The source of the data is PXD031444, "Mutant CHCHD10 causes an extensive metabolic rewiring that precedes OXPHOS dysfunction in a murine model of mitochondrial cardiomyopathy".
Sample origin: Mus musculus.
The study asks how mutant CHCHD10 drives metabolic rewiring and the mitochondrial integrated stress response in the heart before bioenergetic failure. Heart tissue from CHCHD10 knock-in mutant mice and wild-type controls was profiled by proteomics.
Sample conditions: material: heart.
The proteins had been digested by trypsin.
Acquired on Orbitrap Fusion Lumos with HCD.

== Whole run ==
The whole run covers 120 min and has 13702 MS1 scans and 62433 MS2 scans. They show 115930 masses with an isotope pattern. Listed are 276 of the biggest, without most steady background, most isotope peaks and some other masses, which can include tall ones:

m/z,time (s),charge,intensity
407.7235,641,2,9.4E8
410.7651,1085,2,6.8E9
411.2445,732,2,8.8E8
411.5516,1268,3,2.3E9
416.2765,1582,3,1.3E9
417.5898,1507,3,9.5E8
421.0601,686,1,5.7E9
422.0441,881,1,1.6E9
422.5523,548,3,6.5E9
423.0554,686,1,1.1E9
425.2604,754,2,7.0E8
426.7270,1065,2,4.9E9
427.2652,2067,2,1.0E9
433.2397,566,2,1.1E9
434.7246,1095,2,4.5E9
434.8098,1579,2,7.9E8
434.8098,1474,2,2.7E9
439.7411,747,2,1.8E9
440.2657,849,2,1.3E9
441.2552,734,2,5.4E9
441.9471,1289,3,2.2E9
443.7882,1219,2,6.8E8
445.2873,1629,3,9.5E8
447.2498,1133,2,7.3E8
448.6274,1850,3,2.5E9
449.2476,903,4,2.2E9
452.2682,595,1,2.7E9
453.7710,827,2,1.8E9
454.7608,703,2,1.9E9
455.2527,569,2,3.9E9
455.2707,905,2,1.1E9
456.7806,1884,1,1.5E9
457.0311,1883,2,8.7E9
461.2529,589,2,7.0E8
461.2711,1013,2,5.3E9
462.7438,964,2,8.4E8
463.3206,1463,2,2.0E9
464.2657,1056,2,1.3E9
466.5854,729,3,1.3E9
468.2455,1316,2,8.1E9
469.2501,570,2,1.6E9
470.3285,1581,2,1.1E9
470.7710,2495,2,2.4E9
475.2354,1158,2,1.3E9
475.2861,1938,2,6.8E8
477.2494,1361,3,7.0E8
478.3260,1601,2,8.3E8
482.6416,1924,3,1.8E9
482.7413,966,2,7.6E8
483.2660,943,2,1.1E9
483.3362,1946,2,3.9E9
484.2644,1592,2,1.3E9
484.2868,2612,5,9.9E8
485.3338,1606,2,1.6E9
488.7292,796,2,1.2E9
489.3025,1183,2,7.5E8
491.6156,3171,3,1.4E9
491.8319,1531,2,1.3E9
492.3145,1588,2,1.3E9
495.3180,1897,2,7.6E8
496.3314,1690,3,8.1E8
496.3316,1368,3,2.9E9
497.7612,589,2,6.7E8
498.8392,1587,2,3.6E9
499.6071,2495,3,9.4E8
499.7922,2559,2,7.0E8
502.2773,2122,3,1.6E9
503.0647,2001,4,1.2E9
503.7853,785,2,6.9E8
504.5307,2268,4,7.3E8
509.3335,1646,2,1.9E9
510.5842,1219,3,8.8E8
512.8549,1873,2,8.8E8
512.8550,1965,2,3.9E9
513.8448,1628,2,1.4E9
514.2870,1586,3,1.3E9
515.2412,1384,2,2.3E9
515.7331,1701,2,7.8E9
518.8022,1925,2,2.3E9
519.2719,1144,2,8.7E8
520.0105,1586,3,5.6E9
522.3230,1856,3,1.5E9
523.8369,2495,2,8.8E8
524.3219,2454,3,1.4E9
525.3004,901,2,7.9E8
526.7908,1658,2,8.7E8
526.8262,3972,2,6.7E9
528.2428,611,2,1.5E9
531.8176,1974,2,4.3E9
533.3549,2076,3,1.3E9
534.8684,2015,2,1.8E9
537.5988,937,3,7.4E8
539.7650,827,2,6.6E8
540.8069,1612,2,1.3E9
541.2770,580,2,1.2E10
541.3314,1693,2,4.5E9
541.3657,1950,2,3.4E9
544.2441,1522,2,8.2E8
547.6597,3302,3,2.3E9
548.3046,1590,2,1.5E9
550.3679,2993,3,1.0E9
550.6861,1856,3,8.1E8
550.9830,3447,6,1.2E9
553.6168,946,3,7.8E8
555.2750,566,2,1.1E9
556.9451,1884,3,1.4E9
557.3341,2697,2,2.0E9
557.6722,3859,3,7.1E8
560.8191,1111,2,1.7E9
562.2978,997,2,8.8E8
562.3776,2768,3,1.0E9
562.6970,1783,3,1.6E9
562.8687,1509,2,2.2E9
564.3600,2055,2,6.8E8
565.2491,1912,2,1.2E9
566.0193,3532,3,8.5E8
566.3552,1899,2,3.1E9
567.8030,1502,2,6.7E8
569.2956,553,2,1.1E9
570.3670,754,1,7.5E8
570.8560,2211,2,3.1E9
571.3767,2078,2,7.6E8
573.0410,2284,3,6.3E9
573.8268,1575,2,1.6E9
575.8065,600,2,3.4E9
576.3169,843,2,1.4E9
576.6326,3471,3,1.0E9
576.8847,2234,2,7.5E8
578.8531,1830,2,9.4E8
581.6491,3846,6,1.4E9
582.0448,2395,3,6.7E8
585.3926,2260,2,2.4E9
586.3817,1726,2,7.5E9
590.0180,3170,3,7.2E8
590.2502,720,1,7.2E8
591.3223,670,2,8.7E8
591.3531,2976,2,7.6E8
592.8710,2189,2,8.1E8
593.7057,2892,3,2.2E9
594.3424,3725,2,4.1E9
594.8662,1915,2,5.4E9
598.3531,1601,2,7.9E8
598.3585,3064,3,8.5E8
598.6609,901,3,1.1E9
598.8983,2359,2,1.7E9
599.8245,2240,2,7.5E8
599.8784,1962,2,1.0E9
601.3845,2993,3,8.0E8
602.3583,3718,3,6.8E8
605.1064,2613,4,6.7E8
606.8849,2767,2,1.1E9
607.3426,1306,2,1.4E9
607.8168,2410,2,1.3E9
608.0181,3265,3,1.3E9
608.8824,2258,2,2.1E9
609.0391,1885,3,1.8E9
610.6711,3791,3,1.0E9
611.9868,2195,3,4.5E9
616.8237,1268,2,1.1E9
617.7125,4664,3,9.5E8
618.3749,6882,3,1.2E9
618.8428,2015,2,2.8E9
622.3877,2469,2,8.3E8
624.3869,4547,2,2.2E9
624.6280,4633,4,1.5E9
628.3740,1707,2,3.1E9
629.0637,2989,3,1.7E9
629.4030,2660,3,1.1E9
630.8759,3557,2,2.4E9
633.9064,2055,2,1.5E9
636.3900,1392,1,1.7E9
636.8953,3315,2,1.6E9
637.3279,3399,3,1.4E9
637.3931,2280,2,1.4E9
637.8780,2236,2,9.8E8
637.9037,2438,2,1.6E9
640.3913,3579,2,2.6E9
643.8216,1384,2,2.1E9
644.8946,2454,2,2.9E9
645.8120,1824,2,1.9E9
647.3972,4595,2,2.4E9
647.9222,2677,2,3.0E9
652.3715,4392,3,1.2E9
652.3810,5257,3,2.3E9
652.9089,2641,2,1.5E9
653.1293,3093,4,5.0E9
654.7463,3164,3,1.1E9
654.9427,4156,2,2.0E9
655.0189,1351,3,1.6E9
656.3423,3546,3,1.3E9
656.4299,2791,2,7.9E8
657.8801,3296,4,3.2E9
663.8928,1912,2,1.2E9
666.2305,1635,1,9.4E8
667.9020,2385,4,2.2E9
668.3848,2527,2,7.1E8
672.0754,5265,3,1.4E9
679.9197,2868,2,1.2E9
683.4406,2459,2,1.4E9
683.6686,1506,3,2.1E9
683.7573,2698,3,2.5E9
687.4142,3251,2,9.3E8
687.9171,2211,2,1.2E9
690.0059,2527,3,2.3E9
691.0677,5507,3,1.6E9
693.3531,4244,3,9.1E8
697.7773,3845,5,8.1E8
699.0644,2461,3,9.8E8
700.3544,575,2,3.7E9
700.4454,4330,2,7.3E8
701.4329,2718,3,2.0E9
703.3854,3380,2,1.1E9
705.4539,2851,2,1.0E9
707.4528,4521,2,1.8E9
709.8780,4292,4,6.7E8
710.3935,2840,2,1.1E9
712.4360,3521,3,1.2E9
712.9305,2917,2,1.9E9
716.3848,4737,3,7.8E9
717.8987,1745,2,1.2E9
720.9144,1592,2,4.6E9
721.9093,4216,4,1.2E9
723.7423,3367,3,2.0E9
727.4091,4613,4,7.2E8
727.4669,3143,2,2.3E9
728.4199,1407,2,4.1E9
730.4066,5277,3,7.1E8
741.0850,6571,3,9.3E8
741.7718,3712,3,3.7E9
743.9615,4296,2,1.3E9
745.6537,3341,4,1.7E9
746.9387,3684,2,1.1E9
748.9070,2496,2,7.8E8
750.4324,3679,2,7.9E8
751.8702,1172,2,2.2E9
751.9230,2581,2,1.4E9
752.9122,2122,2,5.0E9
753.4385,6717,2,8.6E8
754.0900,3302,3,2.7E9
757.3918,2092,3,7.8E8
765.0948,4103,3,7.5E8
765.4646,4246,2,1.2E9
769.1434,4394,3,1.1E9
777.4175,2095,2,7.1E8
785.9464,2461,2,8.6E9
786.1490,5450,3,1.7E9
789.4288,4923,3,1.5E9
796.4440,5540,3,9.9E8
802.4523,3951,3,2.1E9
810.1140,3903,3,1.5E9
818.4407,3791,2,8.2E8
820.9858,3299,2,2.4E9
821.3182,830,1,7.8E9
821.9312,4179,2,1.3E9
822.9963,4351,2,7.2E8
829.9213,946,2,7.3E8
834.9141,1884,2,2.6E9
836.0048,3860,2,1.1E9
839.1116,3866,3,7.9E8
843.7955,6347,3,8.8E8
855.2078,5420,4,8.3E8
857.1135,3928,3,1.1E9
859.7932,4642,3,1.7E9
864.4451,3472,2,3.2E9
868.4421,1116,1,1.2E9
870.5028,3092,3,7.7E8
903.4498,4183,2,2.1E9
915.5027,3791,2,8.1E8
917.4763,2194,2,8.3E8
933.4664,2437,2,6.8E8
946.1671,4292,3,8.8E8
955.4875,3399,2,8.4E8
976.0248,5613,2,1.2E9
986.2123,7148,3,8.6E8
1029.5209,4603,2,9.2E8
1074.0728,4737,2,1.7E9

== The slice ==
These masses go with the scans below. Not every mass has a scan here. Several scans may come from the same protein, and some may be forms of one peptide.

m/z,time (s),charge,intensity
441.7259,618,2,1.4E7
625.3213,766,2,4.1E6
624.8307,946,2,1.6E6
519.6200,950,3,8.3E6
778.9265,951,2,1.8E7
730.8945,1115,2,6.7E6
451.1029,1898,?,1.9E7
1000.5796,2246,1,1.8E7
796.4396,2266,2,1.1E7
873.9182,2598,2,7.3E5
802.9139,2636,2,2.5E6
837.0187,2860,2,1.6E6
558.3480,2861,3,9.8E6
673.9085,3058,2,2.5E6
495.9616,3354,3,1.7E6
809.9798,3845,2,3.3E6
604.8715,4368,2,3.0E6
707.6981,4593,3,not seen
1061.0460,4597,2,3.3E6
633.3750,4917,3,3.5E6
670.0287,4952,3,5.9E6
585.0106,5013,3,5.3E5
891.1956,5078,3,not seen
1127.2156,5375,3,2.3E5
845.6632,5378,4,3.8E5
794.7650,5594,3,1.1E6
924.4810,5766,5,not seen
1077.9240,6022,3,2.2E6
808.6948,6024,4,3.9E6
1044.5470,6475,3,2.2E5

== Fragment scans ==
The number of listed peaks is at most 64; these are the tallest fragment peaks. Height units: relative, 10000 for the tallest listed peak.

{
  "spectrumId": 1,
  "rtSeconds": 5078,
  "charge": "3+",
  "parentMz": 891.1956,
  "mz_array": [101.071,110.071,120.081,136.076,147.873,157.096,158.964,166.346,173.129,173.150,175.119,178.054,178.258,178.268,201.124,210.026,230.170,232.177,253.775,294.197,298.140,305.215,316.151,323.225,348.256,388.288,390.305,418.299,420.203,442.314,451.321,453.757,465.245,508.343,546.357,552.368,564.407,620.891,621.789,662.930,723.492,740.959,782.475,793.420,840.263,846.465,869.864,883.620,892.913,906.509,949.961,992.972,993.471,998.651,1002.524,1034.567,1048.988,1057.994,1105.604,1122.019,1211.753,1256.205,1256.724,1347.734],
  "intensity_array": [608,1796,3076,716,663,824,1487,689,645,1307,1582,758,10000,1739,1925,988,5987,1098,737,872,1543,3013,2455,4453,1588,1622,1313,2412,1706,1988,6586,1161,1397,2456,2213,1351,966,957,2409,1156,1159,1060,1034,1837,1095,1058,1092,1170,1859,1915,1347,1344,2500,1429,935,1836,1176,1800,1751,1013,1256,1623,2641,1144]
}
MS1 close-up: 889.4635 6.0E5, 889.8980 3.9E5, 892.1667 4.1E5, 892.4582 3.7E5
Interpreted peaks:
451.321 y1
305.215 intact tag
418.299 b1
546.357 b2
442.314 y2++
906.509 b5
793.420 b4
1034.567 b6
1105.604 b7
998.651 y3
390.305 a1
1211.753 y5
883.620 y2
662.930 y6++
1347.734 b9
101.071 imm. Q
Hits: {"(+304.21)-LQSC(+57.02)LQALELNVDK(+304.21)K(+304.21)": "99%"}
From: FYVE and coiled-coil domain-containing protein 1 (Fyco1, Q8VDC1)

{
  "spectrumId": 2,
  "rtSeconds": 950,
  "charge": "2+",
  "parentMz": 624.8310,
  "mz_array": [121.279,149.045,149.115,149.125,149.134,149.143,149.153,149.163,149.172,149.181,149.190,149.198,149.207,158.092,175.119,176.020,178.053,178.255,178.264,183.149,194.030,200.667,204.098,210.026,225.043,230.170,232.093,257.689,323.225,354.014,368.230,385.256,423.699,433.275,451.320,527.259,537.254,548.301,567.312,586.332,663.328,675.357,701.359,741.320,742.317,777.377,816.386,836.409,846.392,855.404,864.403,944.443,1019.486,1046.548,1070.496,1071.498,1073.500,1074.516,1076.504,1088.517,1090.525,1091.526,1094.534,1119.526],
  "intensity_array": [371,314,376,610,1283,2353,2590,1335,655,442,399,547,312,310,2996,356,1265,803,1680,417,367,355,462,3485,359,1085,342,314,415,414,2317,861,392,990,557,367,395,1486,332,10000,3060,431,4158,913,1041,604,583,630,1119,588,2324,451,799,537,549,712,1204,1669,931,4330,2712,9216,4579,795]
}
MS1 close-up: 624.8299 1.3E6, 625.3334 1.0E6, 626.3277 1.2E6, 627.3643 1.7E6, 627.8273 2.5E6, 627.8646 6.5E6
Interpreted peaks:
586.332 y6
701.359 y7
663.328 b3
175.119 y1
864.403 b6
368.230 y3-NH3
548.301 b2
846.392 b6-H2O
433.275 b1
385.256 y3
836.409 a6
777.377 b5
816.386 y8
158.092 y1-NH3
Hits: {"(+304.21)-QDDGGSPIR": "99%"}
From: Neural cell adhesion molecule 1 (Ncam1, P13595)

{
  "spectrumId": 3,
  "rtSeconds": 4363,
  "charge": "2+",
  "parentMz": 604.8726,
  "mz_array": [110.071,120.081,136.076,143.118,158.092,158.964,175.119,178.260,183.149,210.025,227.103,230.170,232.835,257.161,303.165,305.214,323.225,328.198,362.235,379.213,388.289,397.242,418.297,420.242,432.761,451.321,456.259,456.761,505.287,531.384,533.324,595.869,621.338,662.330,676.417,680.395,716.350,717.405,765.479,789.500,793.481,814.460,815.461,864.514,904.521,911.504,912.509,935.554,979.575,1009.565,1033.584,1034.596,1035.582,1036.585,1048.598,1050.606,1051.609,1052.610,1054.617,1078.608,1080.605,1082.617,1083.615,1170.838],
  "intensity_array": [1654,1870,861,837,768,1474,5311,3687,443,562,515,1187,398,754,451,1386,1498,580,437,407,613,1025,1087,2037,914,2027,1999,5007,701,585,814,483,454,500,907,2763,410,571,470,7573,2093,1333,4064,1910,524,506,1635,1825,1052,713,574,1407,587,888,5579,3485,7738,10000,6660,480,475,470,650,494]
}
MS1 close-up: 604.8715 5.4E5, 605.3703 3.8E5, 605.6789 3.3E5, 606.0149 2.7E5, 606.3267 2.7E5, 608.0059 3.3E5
Interpreted peaks:
789.500 y7
175.119 y1
680.395 b3
793.481 b4
420.242 b1
864.514 b5
120.081 imm. F
935.554 b6
305.214 intact tag
676.417 y6
533.324 b2
158.092 y1-NH3
257.161 y2-NH3
328.198 y3-NH3
595.869 precursor-H2O++
765.479 a4
Hits: {"(+304.21)-DLFLAAVR": "99%"}
From: Peroxisomal targeting signal 1 receptor (Pex5, O09012)

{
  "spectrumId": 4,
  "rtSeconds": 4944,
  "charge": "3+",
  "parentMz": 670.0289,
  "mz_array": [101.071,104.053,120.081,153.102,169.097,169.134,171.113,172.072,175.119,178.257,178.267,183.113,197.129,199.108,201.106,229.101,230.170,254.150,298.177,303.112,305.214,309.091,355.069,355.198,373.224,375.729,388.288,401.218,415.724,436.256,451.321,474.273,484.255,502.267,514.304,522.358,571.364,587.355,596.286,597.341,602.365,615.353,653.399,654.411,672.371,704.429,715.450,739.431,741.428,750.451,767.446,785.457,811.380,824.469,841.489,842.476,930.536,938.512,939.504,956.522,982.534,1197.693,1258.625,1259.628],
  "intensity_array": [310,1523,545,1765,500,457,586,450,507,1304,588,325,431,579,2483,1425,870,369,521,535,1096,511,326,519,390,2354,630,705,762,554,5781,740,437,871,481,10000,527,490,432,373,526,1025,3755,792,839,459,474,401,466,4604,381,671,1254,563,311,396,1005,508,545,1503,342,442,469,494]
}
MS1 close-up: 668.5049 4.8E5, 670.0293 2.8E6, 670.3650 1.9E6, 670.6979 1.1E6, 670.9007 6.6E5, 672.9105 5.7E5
Interpreted peaks:
104.053 imm. M
811.380 b4
305.214 intact tag
930.536 y8
436.256 b1
602.365 y5
175.119 y1
715.450 y6
1197.693 y11
596.286 b2
101.071 imm. Q
Hits: {"(+304.21)-MC(+57.02)SQPAVSQLLSNIR": "90%"}
From: Ubiquitin conjugation factor E4 B (Ube4b, Q9ES00)

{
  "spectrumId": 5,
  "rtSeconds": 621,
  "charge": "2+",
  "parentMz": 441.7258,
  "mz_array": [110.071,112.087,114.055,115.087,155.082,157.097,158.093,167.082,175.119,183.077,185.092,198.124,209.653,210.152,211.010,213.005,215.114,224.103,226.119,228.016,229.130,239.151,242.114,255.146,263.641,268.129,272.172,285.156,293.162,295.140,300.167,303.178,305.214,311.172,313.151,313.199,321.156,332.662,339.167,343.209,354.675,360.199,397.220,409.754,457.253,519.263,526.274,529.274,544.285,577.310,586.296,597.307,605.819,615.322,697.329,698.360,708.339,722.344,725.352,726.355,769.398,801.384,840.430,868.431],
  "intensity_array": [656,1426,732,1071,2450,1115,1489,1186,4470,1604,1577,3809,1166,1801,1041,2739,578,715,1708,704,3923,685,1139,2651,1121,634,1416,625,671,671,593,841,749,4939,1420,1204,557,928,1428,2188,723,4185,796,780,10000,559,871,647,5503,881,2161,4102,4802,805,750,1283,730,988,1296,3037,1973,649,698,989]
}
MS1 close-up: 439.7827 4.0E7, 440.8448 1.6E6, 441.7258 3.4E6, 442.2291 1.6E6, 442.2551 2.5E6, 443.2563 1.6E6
Interpreted peaks:
544.285 y5
311.172 a4
175.119 y1
255.146 y2-NH3
343.209 y3
769.398 y8
226.119 int(APG)
185.092 b2
158.093 y1-NH3
339.167 b4
112.087 imm. R-NH3
272.172 y2
698.360 y7
167.082 b2-H2O
263.641 y5-H2O++
157.097 a2
526.274 y5-H2O
114.055 b1
708.339 b8
321.156 b4-H2O
Hits: {"(+42.01)-AAPGNSAPR": "98%"}
From: SCAN domain-containing protein 1 (Gm35953, A0ABA7IXG3)

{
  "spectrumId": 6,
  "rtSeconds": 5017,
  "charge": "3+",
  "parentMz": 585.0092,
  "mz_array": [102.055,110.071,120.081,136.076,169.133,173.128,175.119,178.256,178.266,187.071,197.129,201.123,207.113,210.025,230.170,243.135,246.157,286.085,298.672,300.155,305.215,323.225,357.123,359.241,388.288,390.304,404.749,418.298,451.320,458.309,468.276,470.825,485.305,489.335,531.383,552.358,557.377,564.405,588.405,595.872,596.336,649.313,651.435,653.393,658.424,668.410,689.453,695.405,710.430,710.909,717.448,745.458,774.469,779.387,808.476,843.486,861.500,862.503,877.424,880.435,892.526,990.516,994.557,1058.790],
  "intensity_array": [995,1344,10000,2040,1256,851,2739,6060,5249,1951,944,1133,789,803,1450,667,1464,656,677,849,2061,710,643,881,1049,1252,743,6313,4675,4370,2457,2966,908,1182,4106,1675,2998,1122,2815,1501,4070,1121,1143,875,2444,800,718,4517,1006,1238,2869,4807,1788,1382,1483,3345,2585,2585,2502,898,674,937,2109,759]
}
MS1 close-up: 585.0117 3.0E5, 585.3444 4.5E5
Interpreted peaks:
120.081 imm. F
418.298 b1
745.458 y7
458.309 y4
531.383 b2
843.486 b6-H2O
557.377 y5
717.448 b4
588.405 b3
175.119 y1
861.500 b6
862.503 b6 13C
658.424 y6
305.215 intact tag
187.071 int(GE)
774.469 b5
246.157 y2
390.304 a1
201.123 int(TV)
102.055 imm. E
359.241 y3
173.128 int(TV-CO)
300.155 int(LGE)
689.453 a4
892.526 y8
Hits: {"(+304.21)-ILGEGSFSTVVLAR": "90%"}
From: 3-phosphoinositide-dependent protein kinase 1 (Pdpk1, Q9Z2A0)

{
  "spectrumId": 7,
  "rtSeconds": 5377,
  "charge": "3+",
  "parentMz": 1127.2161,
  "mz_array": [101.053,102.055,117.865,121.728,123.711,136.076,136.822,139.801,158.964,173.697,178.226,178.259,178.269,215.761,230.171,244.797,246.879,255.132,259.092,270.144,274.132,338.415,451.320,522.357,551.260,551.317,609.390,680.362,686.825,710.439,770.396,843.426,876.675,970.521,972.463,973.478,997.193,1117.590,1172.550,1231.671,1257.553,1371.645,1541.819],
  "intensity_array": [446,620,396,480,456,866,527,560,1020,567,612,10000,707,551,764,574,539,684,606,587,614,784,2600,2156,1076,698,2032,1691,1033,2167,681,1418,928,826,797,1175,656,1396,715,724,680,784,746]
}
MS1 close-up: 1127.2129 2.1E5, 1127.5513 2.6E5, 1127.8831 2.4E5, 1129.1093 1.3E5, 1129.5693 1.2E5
Interpreted peaks:
451.320 y1
710.439 y4
522.357 y2
609.390 y3
680.362 b3
843.426 b4
1117.590 y7
136.076 imm. Y
970.521 y6
972.463 b5
1371.645 b9
1172.550 b7
551.317 b2
102.055 imm. E
Hits: {"(+304.21)-M(+15.99)VEYEEAQAYADDNSLLFMETSAK(+304.21)": "99%"}
From: Ras-related protein Rab-5B (Rab5b, P61021)

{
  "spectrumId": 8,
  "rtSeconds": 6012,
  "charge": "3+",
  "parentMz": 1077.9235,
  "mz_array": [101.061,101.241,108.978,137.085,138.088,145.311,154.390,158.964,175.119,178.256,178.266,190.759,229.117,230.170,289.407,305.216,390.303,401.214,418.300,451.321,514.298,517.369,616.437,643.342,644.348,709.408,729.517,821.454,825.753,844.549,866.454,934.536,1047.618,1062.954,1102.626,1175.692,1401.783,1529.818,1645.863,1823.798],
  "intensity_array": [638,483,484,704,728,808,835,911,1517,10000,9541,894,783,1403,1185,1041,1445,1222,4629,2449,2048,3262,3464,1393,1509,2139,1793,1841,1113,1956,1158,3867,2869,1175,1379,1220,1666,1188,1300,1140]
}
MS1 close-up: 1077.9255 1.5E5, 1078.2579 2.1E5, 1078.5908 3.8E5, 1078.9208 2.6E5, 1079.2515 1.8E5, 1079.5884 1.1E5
Interpreted peaks:
418.300 b1
616.437 b3
517.369 b2
514.298 y4
844.549 b5
729.517 b4
1401.783 b10
175.119 y1
390.303 a1
643.342 y5
1102.626 b7
401.214 y3
1529.818 y10-H2O
866.454 y12++
305.216 intact tag
Hits: {"(+304.21)-LVVLDEELEGVSPDELK(+304.21)DELPER": "99%"}
From: Glia maturation factor beta (Gmfb, Q9CQI3)

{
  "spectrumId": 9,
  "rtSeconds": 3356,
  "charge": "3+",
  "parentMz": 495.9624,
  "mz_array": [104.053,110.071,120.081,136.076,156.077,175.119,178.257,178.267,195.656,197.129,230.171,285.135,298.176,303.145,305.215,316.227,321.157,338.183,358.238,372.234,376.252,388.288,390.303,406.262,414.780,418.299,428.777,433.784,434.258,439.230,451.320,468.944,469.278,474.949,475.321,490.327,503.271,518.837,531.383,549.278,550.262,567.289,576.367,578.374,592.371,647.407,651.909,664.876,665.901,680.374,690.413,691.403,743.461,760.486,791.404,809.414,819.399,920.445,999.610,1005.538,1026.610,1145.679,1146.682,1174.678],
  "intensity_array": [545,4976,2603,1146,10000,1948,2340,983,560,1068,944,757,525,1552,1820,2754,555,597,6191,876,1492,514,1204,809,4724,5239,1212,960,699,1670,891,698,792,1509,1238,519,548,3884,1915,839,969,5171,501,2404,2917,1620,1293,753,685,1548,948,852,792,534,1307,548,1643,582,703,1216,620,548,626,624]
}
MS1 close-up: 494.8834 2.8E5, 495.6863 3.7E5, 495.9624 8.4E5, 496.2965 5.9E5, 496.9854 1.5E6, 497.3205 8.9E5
Interpreted peaks:
156.077 y1
110.071 imm. H
518.837 b4++
592.371 b5++
120.081 imm. F
305.215 intact tag
303.145 y2
433.784 b2++
406.262 a1
285.135 y2-H2O
434.258 b1
665.901 b6++
490.327 b3++
Hits: {"(+304.21)-EK(+304.21)LGFFH": "98%"}
From: Glia maturation factor beta (Gmfb, Q9CQI3)

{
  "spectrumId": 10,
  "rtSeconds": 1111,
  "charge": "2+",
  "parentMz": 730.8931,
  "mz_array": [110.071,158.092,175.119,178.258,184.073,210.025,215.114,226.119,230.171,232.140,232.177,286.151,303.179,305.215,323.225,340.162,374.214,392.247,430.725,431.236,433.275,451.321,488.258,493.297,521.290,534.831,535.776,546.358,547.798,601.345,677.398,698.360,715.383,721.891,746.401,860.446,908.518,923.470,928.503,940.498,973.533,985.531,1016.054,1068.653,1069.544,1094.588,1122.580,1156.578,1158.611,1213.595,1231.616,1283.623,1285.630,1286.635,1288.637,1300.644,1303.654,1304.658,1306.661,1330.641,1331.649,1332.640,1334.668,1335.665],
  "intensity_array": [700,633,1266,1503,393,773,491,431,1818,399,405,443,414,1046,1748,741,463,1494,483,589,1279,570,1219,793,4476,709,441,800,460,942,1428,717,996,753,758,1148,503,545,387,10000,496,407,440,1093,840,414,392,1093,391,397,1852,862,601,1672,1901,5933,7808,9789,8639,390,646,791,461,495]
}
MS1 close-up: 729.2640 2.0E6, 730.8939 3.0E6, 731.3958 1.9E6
Interpreted peaks:
940.498 y10
521.290 b2
392.247 b1
175.119 y1
488.258 y6
860.446 b5
305.215 intact tag
715.383 y8
601.345 y7
1069.544 y11
493.297 a2
746.401 b4
721.891 precursor-H2O++
340.162 int(PQN)
698.360 y8-NH3
158.092 y1-NH3
431.236 y5
923.470 y10-NH3
973.533 b6
215.114 y2-NH3
374.214 y4
286.151 y3-NH3
303.179 y3
232.140 y2
1158.611 b9
Hits: {"(+304.21)-SEPQNLGGAAGR": "99%"}
From: Ras-related protein Rab-5B (Rab5b, P61021)

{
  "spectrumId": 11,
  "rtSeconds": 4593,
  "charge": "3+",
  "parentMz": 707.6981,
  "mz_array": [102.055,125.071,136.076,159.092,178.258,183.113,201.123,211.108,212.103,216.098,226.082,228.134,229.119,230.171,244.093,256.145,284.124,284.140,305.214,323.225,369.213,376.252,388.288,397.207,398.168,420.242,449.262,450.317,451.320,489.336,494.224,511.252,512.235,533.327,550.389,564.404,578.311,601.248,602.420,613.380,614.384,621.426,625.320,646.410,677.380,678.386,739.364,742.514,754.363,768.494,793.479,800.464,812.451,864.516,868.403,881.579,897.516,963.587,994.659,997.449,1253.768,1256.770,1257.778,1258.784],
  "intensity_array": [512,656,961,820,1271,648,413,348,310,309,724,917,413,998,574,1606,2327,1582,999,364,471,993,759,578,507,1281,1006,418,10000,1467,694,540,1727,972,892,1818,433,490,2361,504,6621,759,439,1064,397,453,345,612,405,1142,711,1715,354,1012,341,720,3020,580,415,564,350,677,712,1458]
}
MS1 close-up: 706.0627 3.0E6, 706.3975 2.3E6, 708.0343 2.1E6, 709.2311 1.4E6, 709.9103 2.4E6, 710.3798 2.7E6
Interpreted peaks:
451.320 y1
614.384 y2
897.516 y4
284.124 int(PAD)
512.235 int(PADID)
800.464 y3
449.262 y4++
305.214 intact tag
136.076 imm. Y
228.134 b2
159.092 imm. W
494.224 b5-NH3
397.207 int(PADI)
511.252 b5
102.055 imm. E
398.168 int(NPAD)
625.320 int(PADIDL)
211.108 b2-NH3
739.364 b7
Hits: {"INPADIDLENEPWYK(+304.21)": "99%"}
From: Isoform 2 of Sorbin and SH3 domain-containing protein 2 (Sorbs2, Q3UTJ2-2) (or a close relative)

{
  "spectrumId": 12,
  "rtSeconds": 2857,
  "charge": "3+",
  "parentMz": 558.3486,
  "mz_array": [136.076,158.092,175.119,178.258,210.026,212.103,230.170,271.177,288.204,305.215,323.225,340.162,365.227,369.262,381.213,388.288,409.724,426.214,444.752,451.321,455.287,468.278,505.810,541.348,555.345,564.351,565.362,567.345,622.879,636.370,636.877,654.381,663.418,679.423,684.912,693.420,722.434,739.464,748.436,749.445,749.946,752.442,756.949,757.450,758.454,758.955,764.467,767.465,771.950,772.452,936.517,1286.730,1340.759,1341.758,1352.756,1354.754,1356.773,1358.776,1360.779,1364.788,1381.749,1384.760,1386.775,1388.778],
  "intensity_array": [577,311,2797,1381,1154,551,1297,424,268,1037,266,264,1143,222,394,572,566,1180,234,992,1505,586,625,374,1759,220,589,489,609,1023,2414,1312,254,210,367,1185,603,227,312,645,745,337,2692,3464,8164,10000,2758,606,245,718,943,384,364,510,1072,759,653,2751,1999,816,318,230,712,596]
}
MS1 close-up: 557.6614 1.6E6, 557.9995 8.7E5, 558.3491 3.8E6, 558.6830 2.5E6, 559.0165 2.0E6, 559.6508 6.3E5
Interpreted peaks:
175.119 y1
764.467 y6
636.877 b6++
555.345 b5++
455.287 b3++
693.420 b7++
305.215 intact tag
936.517 y8
505.810 b4++
136.076 imm. Y
271.177 y2-NH3
684.912 b7-NH3++
158.092 y1-NH3
288.204 y2
663.418 y5
369.262 b1++
564.351 y4
Hits: {"(+304.21)-K(+304.21)GDTVYILR": "99%"}
From: Isoform 2 of Sorbin and SH3 domain-containing protein 2 (Sorbs2, Q3UTJ2-2) (or a close relative)

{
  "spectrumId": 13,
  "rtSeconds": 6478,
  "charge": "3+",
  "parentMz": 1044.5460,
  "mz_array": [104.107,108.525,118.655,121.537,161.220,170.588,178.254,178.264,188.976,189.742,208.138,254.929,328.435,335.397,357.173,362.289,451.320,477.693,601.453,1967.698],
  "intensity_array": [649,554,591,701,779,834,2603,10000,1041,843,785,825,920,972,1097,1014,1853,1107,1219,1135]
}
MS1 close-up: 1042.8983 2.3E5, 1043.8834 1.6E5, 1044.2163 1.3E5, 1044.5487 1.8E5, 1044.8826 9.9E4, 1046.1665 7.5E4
Interpreted peaks: nothing assigned
Hits: unidentified

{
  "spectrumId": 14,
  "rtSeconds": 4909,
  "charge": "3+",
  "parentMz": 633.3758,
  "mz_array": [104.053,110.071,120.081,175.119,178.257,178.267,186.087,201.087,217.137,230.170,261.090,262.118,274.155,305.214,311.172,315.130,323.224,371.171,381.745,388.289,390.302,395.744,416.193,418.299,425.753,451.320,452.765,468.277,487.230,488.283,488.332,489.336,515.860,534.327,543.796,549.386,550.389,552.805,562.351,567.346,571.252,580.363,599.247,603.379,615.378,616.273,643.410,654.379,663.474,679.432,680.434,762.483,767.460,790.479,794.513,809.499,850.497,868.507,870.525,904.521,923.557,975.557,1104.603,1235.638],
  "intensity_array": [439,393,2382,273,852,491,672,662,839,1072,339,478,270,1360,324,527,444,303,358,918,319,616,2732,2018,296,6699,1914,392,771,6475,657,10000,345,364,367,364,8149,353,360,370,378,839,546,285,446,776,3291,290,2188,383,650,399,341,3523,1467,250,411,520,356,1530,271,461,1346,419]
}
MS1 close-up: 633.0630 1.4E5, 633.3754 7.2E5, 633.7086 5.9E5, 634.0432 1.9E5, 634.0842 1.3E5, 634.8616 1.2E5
Interpreted peaks:
489.336 b2
550.389 y2
451.320 y1
790.479 b5
643.410 b4
416.193 int(PGFN)
120.081 imm. F
663.474 y3
418.299 b1
904.521 b6
794.513 y4
305.214 intact tag
1104.603 b8
616.273 int(PGFNAE)
487.230 int(PGFNA)
186.087 int(NA)
201.087 int(AE)
315.130 int(NAE)
262.118 int(FN)
975.557 b7
104.053 imm. M
1235.638 b9
762.483 a5
261.090 int(EM)
390.302 a1
923.557 y5
Hits: {"(+304.21)-LAPGFNAEMIVK(+304.21)": "99%"}
From: Peptidyl-prolyl cis-trans isomerase FKBP9 (Fkbp9, Q9Z247)

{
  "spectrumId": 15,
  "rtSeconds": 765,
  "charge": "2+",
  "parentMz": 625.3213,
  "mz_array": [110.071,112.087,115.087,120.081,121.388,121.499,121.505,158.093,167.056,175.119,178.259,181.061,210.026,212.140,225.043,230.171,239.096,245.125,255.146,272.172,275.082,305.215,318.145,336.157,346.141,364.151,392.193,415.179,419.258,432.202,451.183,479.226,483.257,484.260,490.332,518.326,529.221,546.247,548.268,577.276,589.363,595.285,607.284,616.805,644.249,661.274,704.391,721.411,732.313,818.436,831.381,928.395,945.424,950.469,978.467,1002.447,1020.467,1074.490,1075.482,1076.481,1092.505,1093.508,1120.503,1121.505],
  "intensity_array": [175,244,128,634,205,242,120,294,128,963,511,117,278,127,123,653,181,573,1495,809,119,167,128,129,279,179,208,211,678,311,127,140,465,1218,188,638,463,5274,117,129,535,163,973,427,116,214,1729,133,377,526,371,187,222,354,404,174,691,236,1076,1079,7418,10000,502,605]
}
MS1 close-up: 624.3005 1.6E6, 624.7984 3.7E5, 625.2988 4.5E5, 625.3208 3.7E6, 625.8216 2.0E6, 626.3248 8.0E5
Interpreted peaks:
546.247 y4
704.391 b4
255.146 y2-NH3
175.119 y1
272.172 y2
419.258 b1
518.326 b2
589.363 b3
818.436 b5
529.221 y4-NH3
616.805 precursor-NH3++
978.467 b6
732.313 y6
831.381 y7
950.469 a6
432.202 y3
158.093 y1-NH3
112.087 imm. R-NH3
661.274 y5
415.179 y3-NH3
490.332 a2
305.215 intact tag
644.249 y5-NH3
Hits: {"(+304.21)-NVADNC(+57.02)PR": "99%"}
From: Cartilage oligomeric matrix protein (Comp, Q9R0G6)

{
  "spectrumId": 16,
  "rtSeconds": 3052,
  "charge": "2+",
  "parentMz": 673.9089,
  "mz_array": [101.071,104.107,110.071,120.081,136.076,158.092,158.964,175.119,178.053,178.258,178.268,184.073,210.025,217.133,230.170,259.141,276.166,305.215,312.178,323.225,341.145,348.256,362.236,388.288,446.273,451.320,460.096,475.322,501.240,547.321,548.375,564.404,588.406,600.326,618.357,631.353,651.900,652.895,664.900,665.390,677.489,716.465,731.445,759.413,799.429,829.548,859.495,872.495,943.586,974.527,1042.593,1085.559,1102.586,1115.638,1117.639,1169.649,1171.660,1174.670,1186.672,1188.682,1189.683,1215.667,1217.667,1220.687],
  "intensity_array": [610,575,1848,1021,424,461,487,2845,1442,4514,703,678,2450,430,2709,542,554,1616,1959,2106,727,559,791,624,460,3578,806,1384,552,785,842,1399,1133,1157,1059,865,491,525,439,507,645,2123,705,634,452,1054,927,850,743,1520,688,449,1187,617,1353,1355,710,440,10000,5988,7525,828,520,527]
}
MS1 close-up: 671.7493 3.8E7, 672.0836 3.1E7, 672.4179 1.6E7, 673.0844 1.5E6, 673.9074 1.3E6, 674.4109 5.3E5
Interpreted peaks:
175.119 y1
716.465 b4
305.215 intact tag
475.322 b2
588.406 b3
829.548 b5
631.353 y5
872.495 y7
362.236 b1
943.586 b6
759.413 y6
101.071 imm. Q
276.166 y2
501.240 y4-NH3
259.141 y2-NH3
665.390 precursor-NH3++
158.092 y1-NH3
664.900 precursor-H2O++
Hits: {"(+304.21)-GLLQLNQTR": "99%"}
From: Trans-L-3-hydroxyproline dehydratase (L3hypdh, Q9CXA2)

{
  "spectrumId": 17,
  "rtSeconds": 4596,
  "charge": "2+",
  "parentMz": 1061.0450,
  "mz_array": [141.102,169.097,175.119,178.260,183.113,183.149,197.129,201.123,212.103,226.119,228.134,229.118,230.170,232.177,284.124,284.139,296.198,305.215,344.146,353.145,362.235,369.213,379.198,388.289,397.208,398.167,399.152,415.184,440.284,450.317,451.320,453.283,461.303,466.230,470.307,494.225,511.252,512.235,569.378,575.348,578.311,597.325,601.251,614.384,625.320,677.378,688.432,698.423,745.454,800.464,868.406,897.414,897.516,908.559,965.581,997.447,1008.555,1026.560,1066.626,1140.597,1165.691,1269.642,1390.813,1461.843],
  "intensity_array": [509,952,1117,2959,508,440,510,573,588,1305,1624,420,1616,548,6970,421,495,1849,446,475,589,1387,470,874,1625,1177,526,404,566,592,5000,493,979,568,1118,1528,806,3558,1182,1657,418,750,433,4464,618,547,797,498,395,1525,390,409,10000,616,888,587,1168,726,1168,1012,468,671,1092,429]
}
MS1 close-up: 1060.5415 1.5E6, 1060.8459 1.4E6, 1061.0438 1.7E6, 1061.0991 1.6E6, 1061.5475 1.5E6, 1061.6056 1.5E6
The same neutral mass as scan 11, at another charge and at about the same time. The peaks in common include scan 11's b2, b5, y1, y2, y3 and y4.
Interpreted peaks:
897.516 y4
284.124 int(PAD)
451.320 y1
614.384 y2
512.235 int(PADID)
305.215 intact tag
397.208 int(PADI)
228.134 b2
494.225 b5-NH3
800.464 y3
398.167 int(NPAD)
1008.555 y5-H2O
1140.597 y6
511.252 b5
1026.560 y5
1269.642 y7
625.320 int(PADIDL)
379.198 b4-NH3
344.146 int(DID)
415.184 int(ADID)
Hits: {"INPADIDLENEPWYK(+304.21)": "99%"}
From: Isoform 2 of Sorbin and SH3 domain-containing protein 2 (Sorbs2, Q3UTJ2-2) (or a close relative)

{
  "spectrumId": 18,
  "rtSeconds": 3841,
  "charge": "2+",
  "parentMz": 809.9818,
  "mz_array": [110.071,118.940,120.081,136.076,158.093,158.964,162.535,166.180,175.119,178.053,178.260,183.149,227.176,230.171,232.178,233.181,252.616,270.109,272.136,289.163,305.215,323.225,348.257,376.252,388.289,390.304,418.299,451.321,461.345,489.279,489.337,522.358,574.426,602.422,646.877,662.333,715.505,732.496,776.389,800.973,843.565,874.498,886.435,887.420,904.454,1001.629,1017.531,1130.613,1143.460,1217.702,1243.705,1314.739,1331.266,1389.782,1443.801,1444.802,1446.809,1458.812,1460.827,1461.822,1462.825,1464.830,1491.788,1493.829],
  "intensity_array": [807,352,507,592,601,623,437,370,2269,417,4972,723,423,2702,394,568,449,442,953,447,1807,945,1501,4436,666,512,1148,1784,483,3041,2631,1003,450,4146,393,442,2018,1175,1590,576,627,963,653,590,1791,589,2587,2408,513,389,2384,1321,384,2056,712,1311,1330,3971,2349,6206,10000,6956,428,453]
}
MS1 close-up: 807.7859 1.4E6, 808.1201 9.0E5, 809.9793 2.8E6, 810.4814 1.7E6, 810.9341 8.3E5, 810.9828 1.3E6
Interpreted peaks:
376.252 b1
602.422 b3
489.279 y4
489.337 b2
1017.531 y9
1130.613 y10
1243.705 y11
175.119 y1
715.505 b4
305.215 intact tag
904.454 y8
776.389 y7
348.257 a1
272.136 y2-NH3
886.435 y8-H2O
843.565 b5
158.093 y1-NH3
887.420 y8-NH3
1001.629 b7
800.973 precursor-H2O++
461.345 a2
574.426 a3
289.163 y2
1217.702 b9
Hits: {"(+304.21)-ALLLQGTESLNR": "99%"}
From: Vesicle transport through interaction with t-SNAREs homolog 1B (Vti1b, O88384)

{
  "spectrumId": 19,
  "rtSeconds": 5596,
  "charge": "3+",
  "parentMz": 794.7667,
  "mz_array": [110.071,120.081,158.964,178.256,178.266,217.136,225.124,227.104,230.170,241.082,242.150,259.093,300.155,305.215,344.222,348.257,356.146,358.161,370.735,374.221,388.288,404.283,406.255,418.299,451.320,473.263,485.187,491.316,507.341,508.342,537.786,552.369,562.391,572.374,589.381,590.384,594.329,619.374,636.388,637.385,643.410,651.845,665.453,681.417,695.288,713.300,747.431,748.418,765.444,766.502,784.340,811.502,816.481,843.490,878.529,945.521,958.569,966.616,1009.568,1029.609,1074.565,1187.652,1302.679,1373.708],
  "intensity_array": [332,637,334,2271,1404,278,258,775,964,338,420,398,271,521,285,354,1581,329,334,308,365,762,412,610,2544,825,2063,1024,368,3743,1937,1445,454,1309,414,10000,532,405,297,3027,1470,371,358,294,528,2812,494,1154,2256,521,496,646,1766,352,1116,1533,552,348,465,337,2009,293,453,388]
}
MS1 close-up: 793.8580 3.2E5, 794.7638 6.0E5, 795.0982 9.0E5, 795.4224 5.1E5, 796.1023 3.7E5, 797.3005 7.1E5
Interpreted peaks:
590.384 b3
508.342 y2
637.385 y3
713.300 int(PEEELD)
451.320 y1
765.444 y4
485.187 int(PEEE)
1074.565 b7
816.481 b5
356.146 int(PEE)
945.521 b6
572.374 b3-H2O
748.418 y4-NH3
878.529 y5
491.316 b2
227.104 int(PE)
404.283 b1
305.215 intact tag
747.431 y4-H2O
1009.568 y6
562.391 a3
1302.679 b9
242.150 int(LQ)
619.374 y3-H2O
259.093 int(EE)
1373.708 b10
241.082 int(EE-H2O)
358.161 int(ELD)
374.221 y4-H2O++
1187.652 b8
300.155 int(LDA)
Hits: {"(+304.21)-VSVPEEELDAMLQEGK(+304.21)": "99%"}
From: Myosin regulatory light chain 2, atrial isoform (Myl7, Q9QVP4)
Probable second peptide in the scan: (+304.21)-IGPAPAFAGDTISLTITK(+304.21), 3+, precursor 794.47. Ions: y2 552.369, b4 643.410, y3 665.453, y4 766.502, b6 811.502, b7 958.569, y6 966.616, b8 1029.609

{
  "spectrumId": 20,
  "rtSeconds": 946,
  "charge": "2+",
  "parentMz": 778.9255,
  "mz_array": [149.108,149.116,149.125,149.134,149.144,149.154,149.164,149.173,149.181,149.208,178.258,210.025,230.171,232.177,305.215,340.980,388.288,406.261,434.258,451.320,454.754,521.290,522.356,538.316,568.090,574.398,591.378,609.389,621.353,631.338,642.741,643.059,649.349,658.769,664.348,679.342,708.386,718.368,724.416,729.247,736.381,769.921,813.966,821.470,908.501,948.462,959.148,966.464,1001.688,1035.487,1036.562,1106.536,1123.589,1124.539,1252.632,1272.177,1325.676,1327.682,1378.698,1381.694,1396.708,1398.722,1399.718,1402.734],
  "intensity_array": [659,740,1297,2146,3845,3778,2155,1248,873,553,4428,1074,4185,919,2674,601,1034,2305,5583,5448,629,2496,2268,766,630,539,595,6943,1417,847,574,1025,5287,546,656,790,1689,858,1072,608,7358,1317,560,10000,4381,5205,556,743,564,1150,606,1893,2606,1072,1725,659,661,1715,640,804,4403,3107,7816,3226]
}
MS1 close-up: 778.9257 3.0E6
Interpreted peaks:
821.470 y5
736.381 b4
609.389 y3
434.258 b1
451.320 y1
649.349 b3
948.462 b6
908.501 y6
305.215 intact tag
1123.589 y8
521.290 b2
406.261 a1
522.356 y2
1106.536 b8
708.386 a4
621.353 a3
769.921 precursor-H2O++
1035.487 b7
724.416 y4
718.368 b4-H2O
631.338 b3-H2O
454.754 y6++
1036.562 y7
591.378 y3-H2O
Hits: {"(+304.21)-ESQSPDSAK(+304.21)": "99%"}
From: a variant or close relative of Isoform 2 of Sorbin and SH3 domain-containing protein 2 (Sorbs2, Q3UTJ2-2)

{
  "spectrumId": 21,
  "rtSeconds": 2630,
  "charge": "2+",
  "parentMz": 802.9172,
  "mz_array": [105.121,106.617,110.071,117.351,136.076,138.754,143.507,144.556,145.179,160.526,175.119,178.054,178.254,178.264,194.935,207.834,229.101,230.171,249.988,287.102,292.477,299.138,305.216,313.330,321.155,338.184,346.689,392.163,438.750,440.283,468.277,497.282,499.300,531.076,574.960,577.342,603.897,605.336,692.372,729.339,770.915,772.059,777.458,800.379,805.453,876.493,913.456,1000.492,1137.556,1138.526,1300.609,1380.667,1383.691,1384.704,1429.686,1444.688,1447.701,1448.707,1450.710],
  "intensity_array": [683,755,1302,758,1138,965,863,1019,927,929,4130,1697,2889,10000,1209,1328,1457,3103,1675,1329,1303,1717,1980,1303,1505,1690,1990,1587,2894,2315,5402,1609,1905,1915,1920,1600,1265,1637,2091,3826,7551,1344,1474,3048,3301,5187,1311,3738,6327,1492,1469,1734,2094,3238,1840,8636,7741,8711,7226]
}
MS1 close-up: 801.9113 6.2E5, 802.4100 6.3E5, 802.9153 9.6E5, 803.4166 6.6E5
Interpreted peaks:
1137.556 y9
468.277 b1
876.493 b5
175.119 y1
729.339 y5
1000.492 y8
805.453 b4
800.379 y6
438.750 b5++
440.283 a1
692.372 b3
305.216 intact tag
338.184 y2
605.336 b2
577.342 a2
392.163 int(PMY)
321.155 y2-NH3
777.458 a4
913.456 y7
110.071 imm. H
136.076 imm. Y
Hits: {"(+304.21)-YHSLAPMYYR": "99%"}
From: Ras-related protein Rab-5B (Rab5b, P61021) (or a close relative)

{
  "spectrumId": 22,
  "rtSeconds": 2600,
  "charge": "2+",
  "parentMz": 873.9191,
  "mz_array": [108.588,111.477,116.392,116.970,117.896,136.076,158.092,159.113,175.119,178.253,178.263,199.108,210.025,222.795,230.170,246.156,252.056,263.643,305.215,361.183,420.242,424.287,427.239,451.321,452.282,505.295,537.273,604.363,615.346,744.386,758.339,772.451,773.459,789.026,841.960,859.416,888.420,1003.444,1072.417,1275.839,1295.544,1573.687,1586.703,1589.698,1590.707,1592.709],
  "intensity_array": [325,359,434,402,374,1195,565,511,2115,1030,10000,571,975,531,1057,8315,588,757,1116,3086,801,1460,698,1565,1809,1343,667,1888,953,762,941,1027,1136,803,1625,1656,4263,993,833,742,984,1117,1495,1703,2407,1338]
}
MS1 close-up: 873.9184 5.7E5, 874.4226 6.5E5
Interpreted peaks:
246.156 y2
888.420 y8
361.183 y3
175.119 y1
452.282 b1
859.416 b4
424.287 a1
136.076 imm. Y
305.215 intact tag
1003.444 y9
1295.544 y11
615.346 b2
744.386 b3
158.092 y1-NH3
Hits: {"(+304.21)-FYEDNGQLDDAR": "99%"}
From: Pre-mRNA-splicing factor SYF1 (Xab2, Q9DCD2)

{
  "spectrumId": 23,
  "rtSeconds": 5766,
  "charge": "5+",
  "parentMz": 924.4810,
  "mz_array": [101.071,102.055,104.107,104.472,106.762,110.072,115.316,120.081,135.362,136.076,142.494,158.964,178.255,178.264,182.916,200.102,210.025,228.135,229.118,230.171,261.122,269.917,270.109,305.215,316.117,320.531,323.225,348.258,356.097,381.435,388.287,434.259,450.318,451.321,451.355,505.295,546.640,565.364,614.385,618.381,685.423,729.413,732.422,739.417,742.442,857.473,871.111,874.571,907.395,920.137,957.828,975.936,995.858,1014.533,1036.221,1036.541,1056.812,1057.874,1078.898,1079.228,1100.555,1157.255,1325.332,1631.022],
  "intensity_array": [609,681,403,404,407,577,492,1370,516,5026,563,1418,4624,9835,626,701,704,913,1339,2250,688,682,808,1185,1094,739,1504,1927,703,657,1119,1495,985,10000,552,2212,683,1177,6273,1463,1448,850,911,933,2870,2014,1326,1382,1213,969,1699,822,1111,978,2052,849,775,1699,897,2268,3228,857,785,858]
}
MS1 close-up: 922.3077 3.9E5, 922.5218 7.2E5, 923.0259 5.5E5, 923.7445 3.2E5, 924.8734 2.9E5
Interpreted peaks: nothing assigned
Hits: unknown
Seems to contain ions of: (+304.21)-EAINQGM(+15.99)DEELERDEK(+304.21)VFLLGEEVAQYDGAYK(+304.21), 5+, precursor 924.28. Ions: y1 451.321, b2 505.295, y2 614.385, b3 618.381, y3 685.423, b4 732.422, y4 742.442, y5 857.473

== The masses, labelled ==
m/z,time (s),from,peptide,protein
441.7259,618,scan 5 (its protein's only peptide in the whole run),(+42.01)-AAPGNSAPR,SCAN domain-containing protein 1 (A0ABA7IXG3) (rests on one peptide)
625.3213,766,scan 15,(+304.21)-NVADNC(+57.02)PR,Comp
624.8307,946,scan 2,(+304.21)-QDDGGSPIR,Ncam1
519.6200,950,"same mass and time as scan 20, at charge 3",(+304.21)-ESQSPDSAK(+304.21),a variant or close relative of Sorbs2
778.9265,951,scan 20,(+304.21)-ESQSPDSAK(+304.21),a variant or close relative of Sorbs2
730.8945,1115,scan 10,(+304.21)-SEPQNLGGAAGR,Rab5b
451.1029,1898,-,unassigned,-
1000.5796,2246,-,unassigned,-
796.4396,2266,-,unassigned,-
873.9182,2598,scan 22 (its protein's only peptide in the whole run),(+304.21)-FYEDNGQLDDAR,Xab2 (rests on one peptide)
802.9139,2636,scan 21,(+304.21)-YHSLAPMYYR,Rab5b (or a close relative)
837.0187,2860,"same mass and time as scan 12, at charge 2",(+304.21)-K(+304.21)GDTVYILR,Sorbs2 (or a close relative)
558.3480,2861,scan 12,(+304.21)-K(+304.21)GDTVYILR,Sorbs2 (or a close relative)
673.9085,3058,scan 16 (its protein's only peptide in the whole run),(+304.21)-GLLQLNQTR,L3hypdh (rests on one peptide)
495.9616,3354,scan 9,(+304.21)-EK(+304.21)LGFFH,Gmfb
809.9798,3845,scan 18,(+304.21)-ALLLQGTESLNR,Vti1b
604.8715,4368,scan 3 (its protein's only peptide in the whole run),(+304.21)-DLFLAAVR,Pex5 (rests on one peptide)
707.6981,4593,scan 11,INPADIDLENEPWYK(+304.21),Sorbs2 (or a close relative)
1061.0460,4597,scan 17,INPADIDLENEPWYK(+304.21),Sorbs2 (or a close relative)
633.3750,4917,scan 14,(+304.21)-LAPGFNAEMIVK(+304.21),Fkbp9
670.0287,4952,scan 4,(+304.21)-MC(+57.02)SQPAVSQLLSNIR,Ube4b
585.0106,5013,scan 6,(+304.21)-ILGEGSFSTVVLAR,Pdpk1
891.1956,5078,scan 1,(+304.21)-LQSC(+57.02)LQALELNVDK(+304.21)K(+304.21),Fyco1
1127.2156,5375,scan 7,(+304.21)-M(+15.99)VEYEEAQAYADDNSLLFMETSAK(+304.21),Rab5b
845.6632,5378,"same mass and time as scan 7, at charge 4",(+304.21)-M(+15.99)VEYEEAQAYADDNSLLFMETSAK(+304.21),Rab5b
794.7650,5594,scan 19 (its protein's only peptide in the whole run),(+304.21)-VSVPEEELDAMLQEGK(+304.21),Myl7 (rests on one peptide)
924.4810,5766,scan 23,unassigned,-
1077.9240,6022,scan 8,(+304.21)-LVVLDEELEGVSPDELK(+304.21)DELPER,Gmfb
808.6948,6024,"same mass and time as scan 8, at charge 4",(+304.21)-LVVLDEELEGVSPDELK(+304.21)DELPER,Gmfb
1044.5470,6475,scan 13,unassigned,-

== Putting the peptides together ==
- Scans 7, 10 and 21: 3 peptides of Ras-related protein Rab-5B (Rab5b, P61021). These scans cover residues 82-91, 142-165 and 184-195 of its 215 residues. 1 of the peptides could also come from a close relative.
- Scans 8 and 9: 2 peptides of Glia maturation factor beta (Gmfb, Q9CQI3). These scans cover residues 42-64 and 136-142 of its 142 residues.
- Scans 11, 12, 17 and 20: 3 peptides of Isoform 2 of Sorbin and SH3 domain-containing protein 2 (Sorbs2, Q3UTJ2-2) or of its close relatives.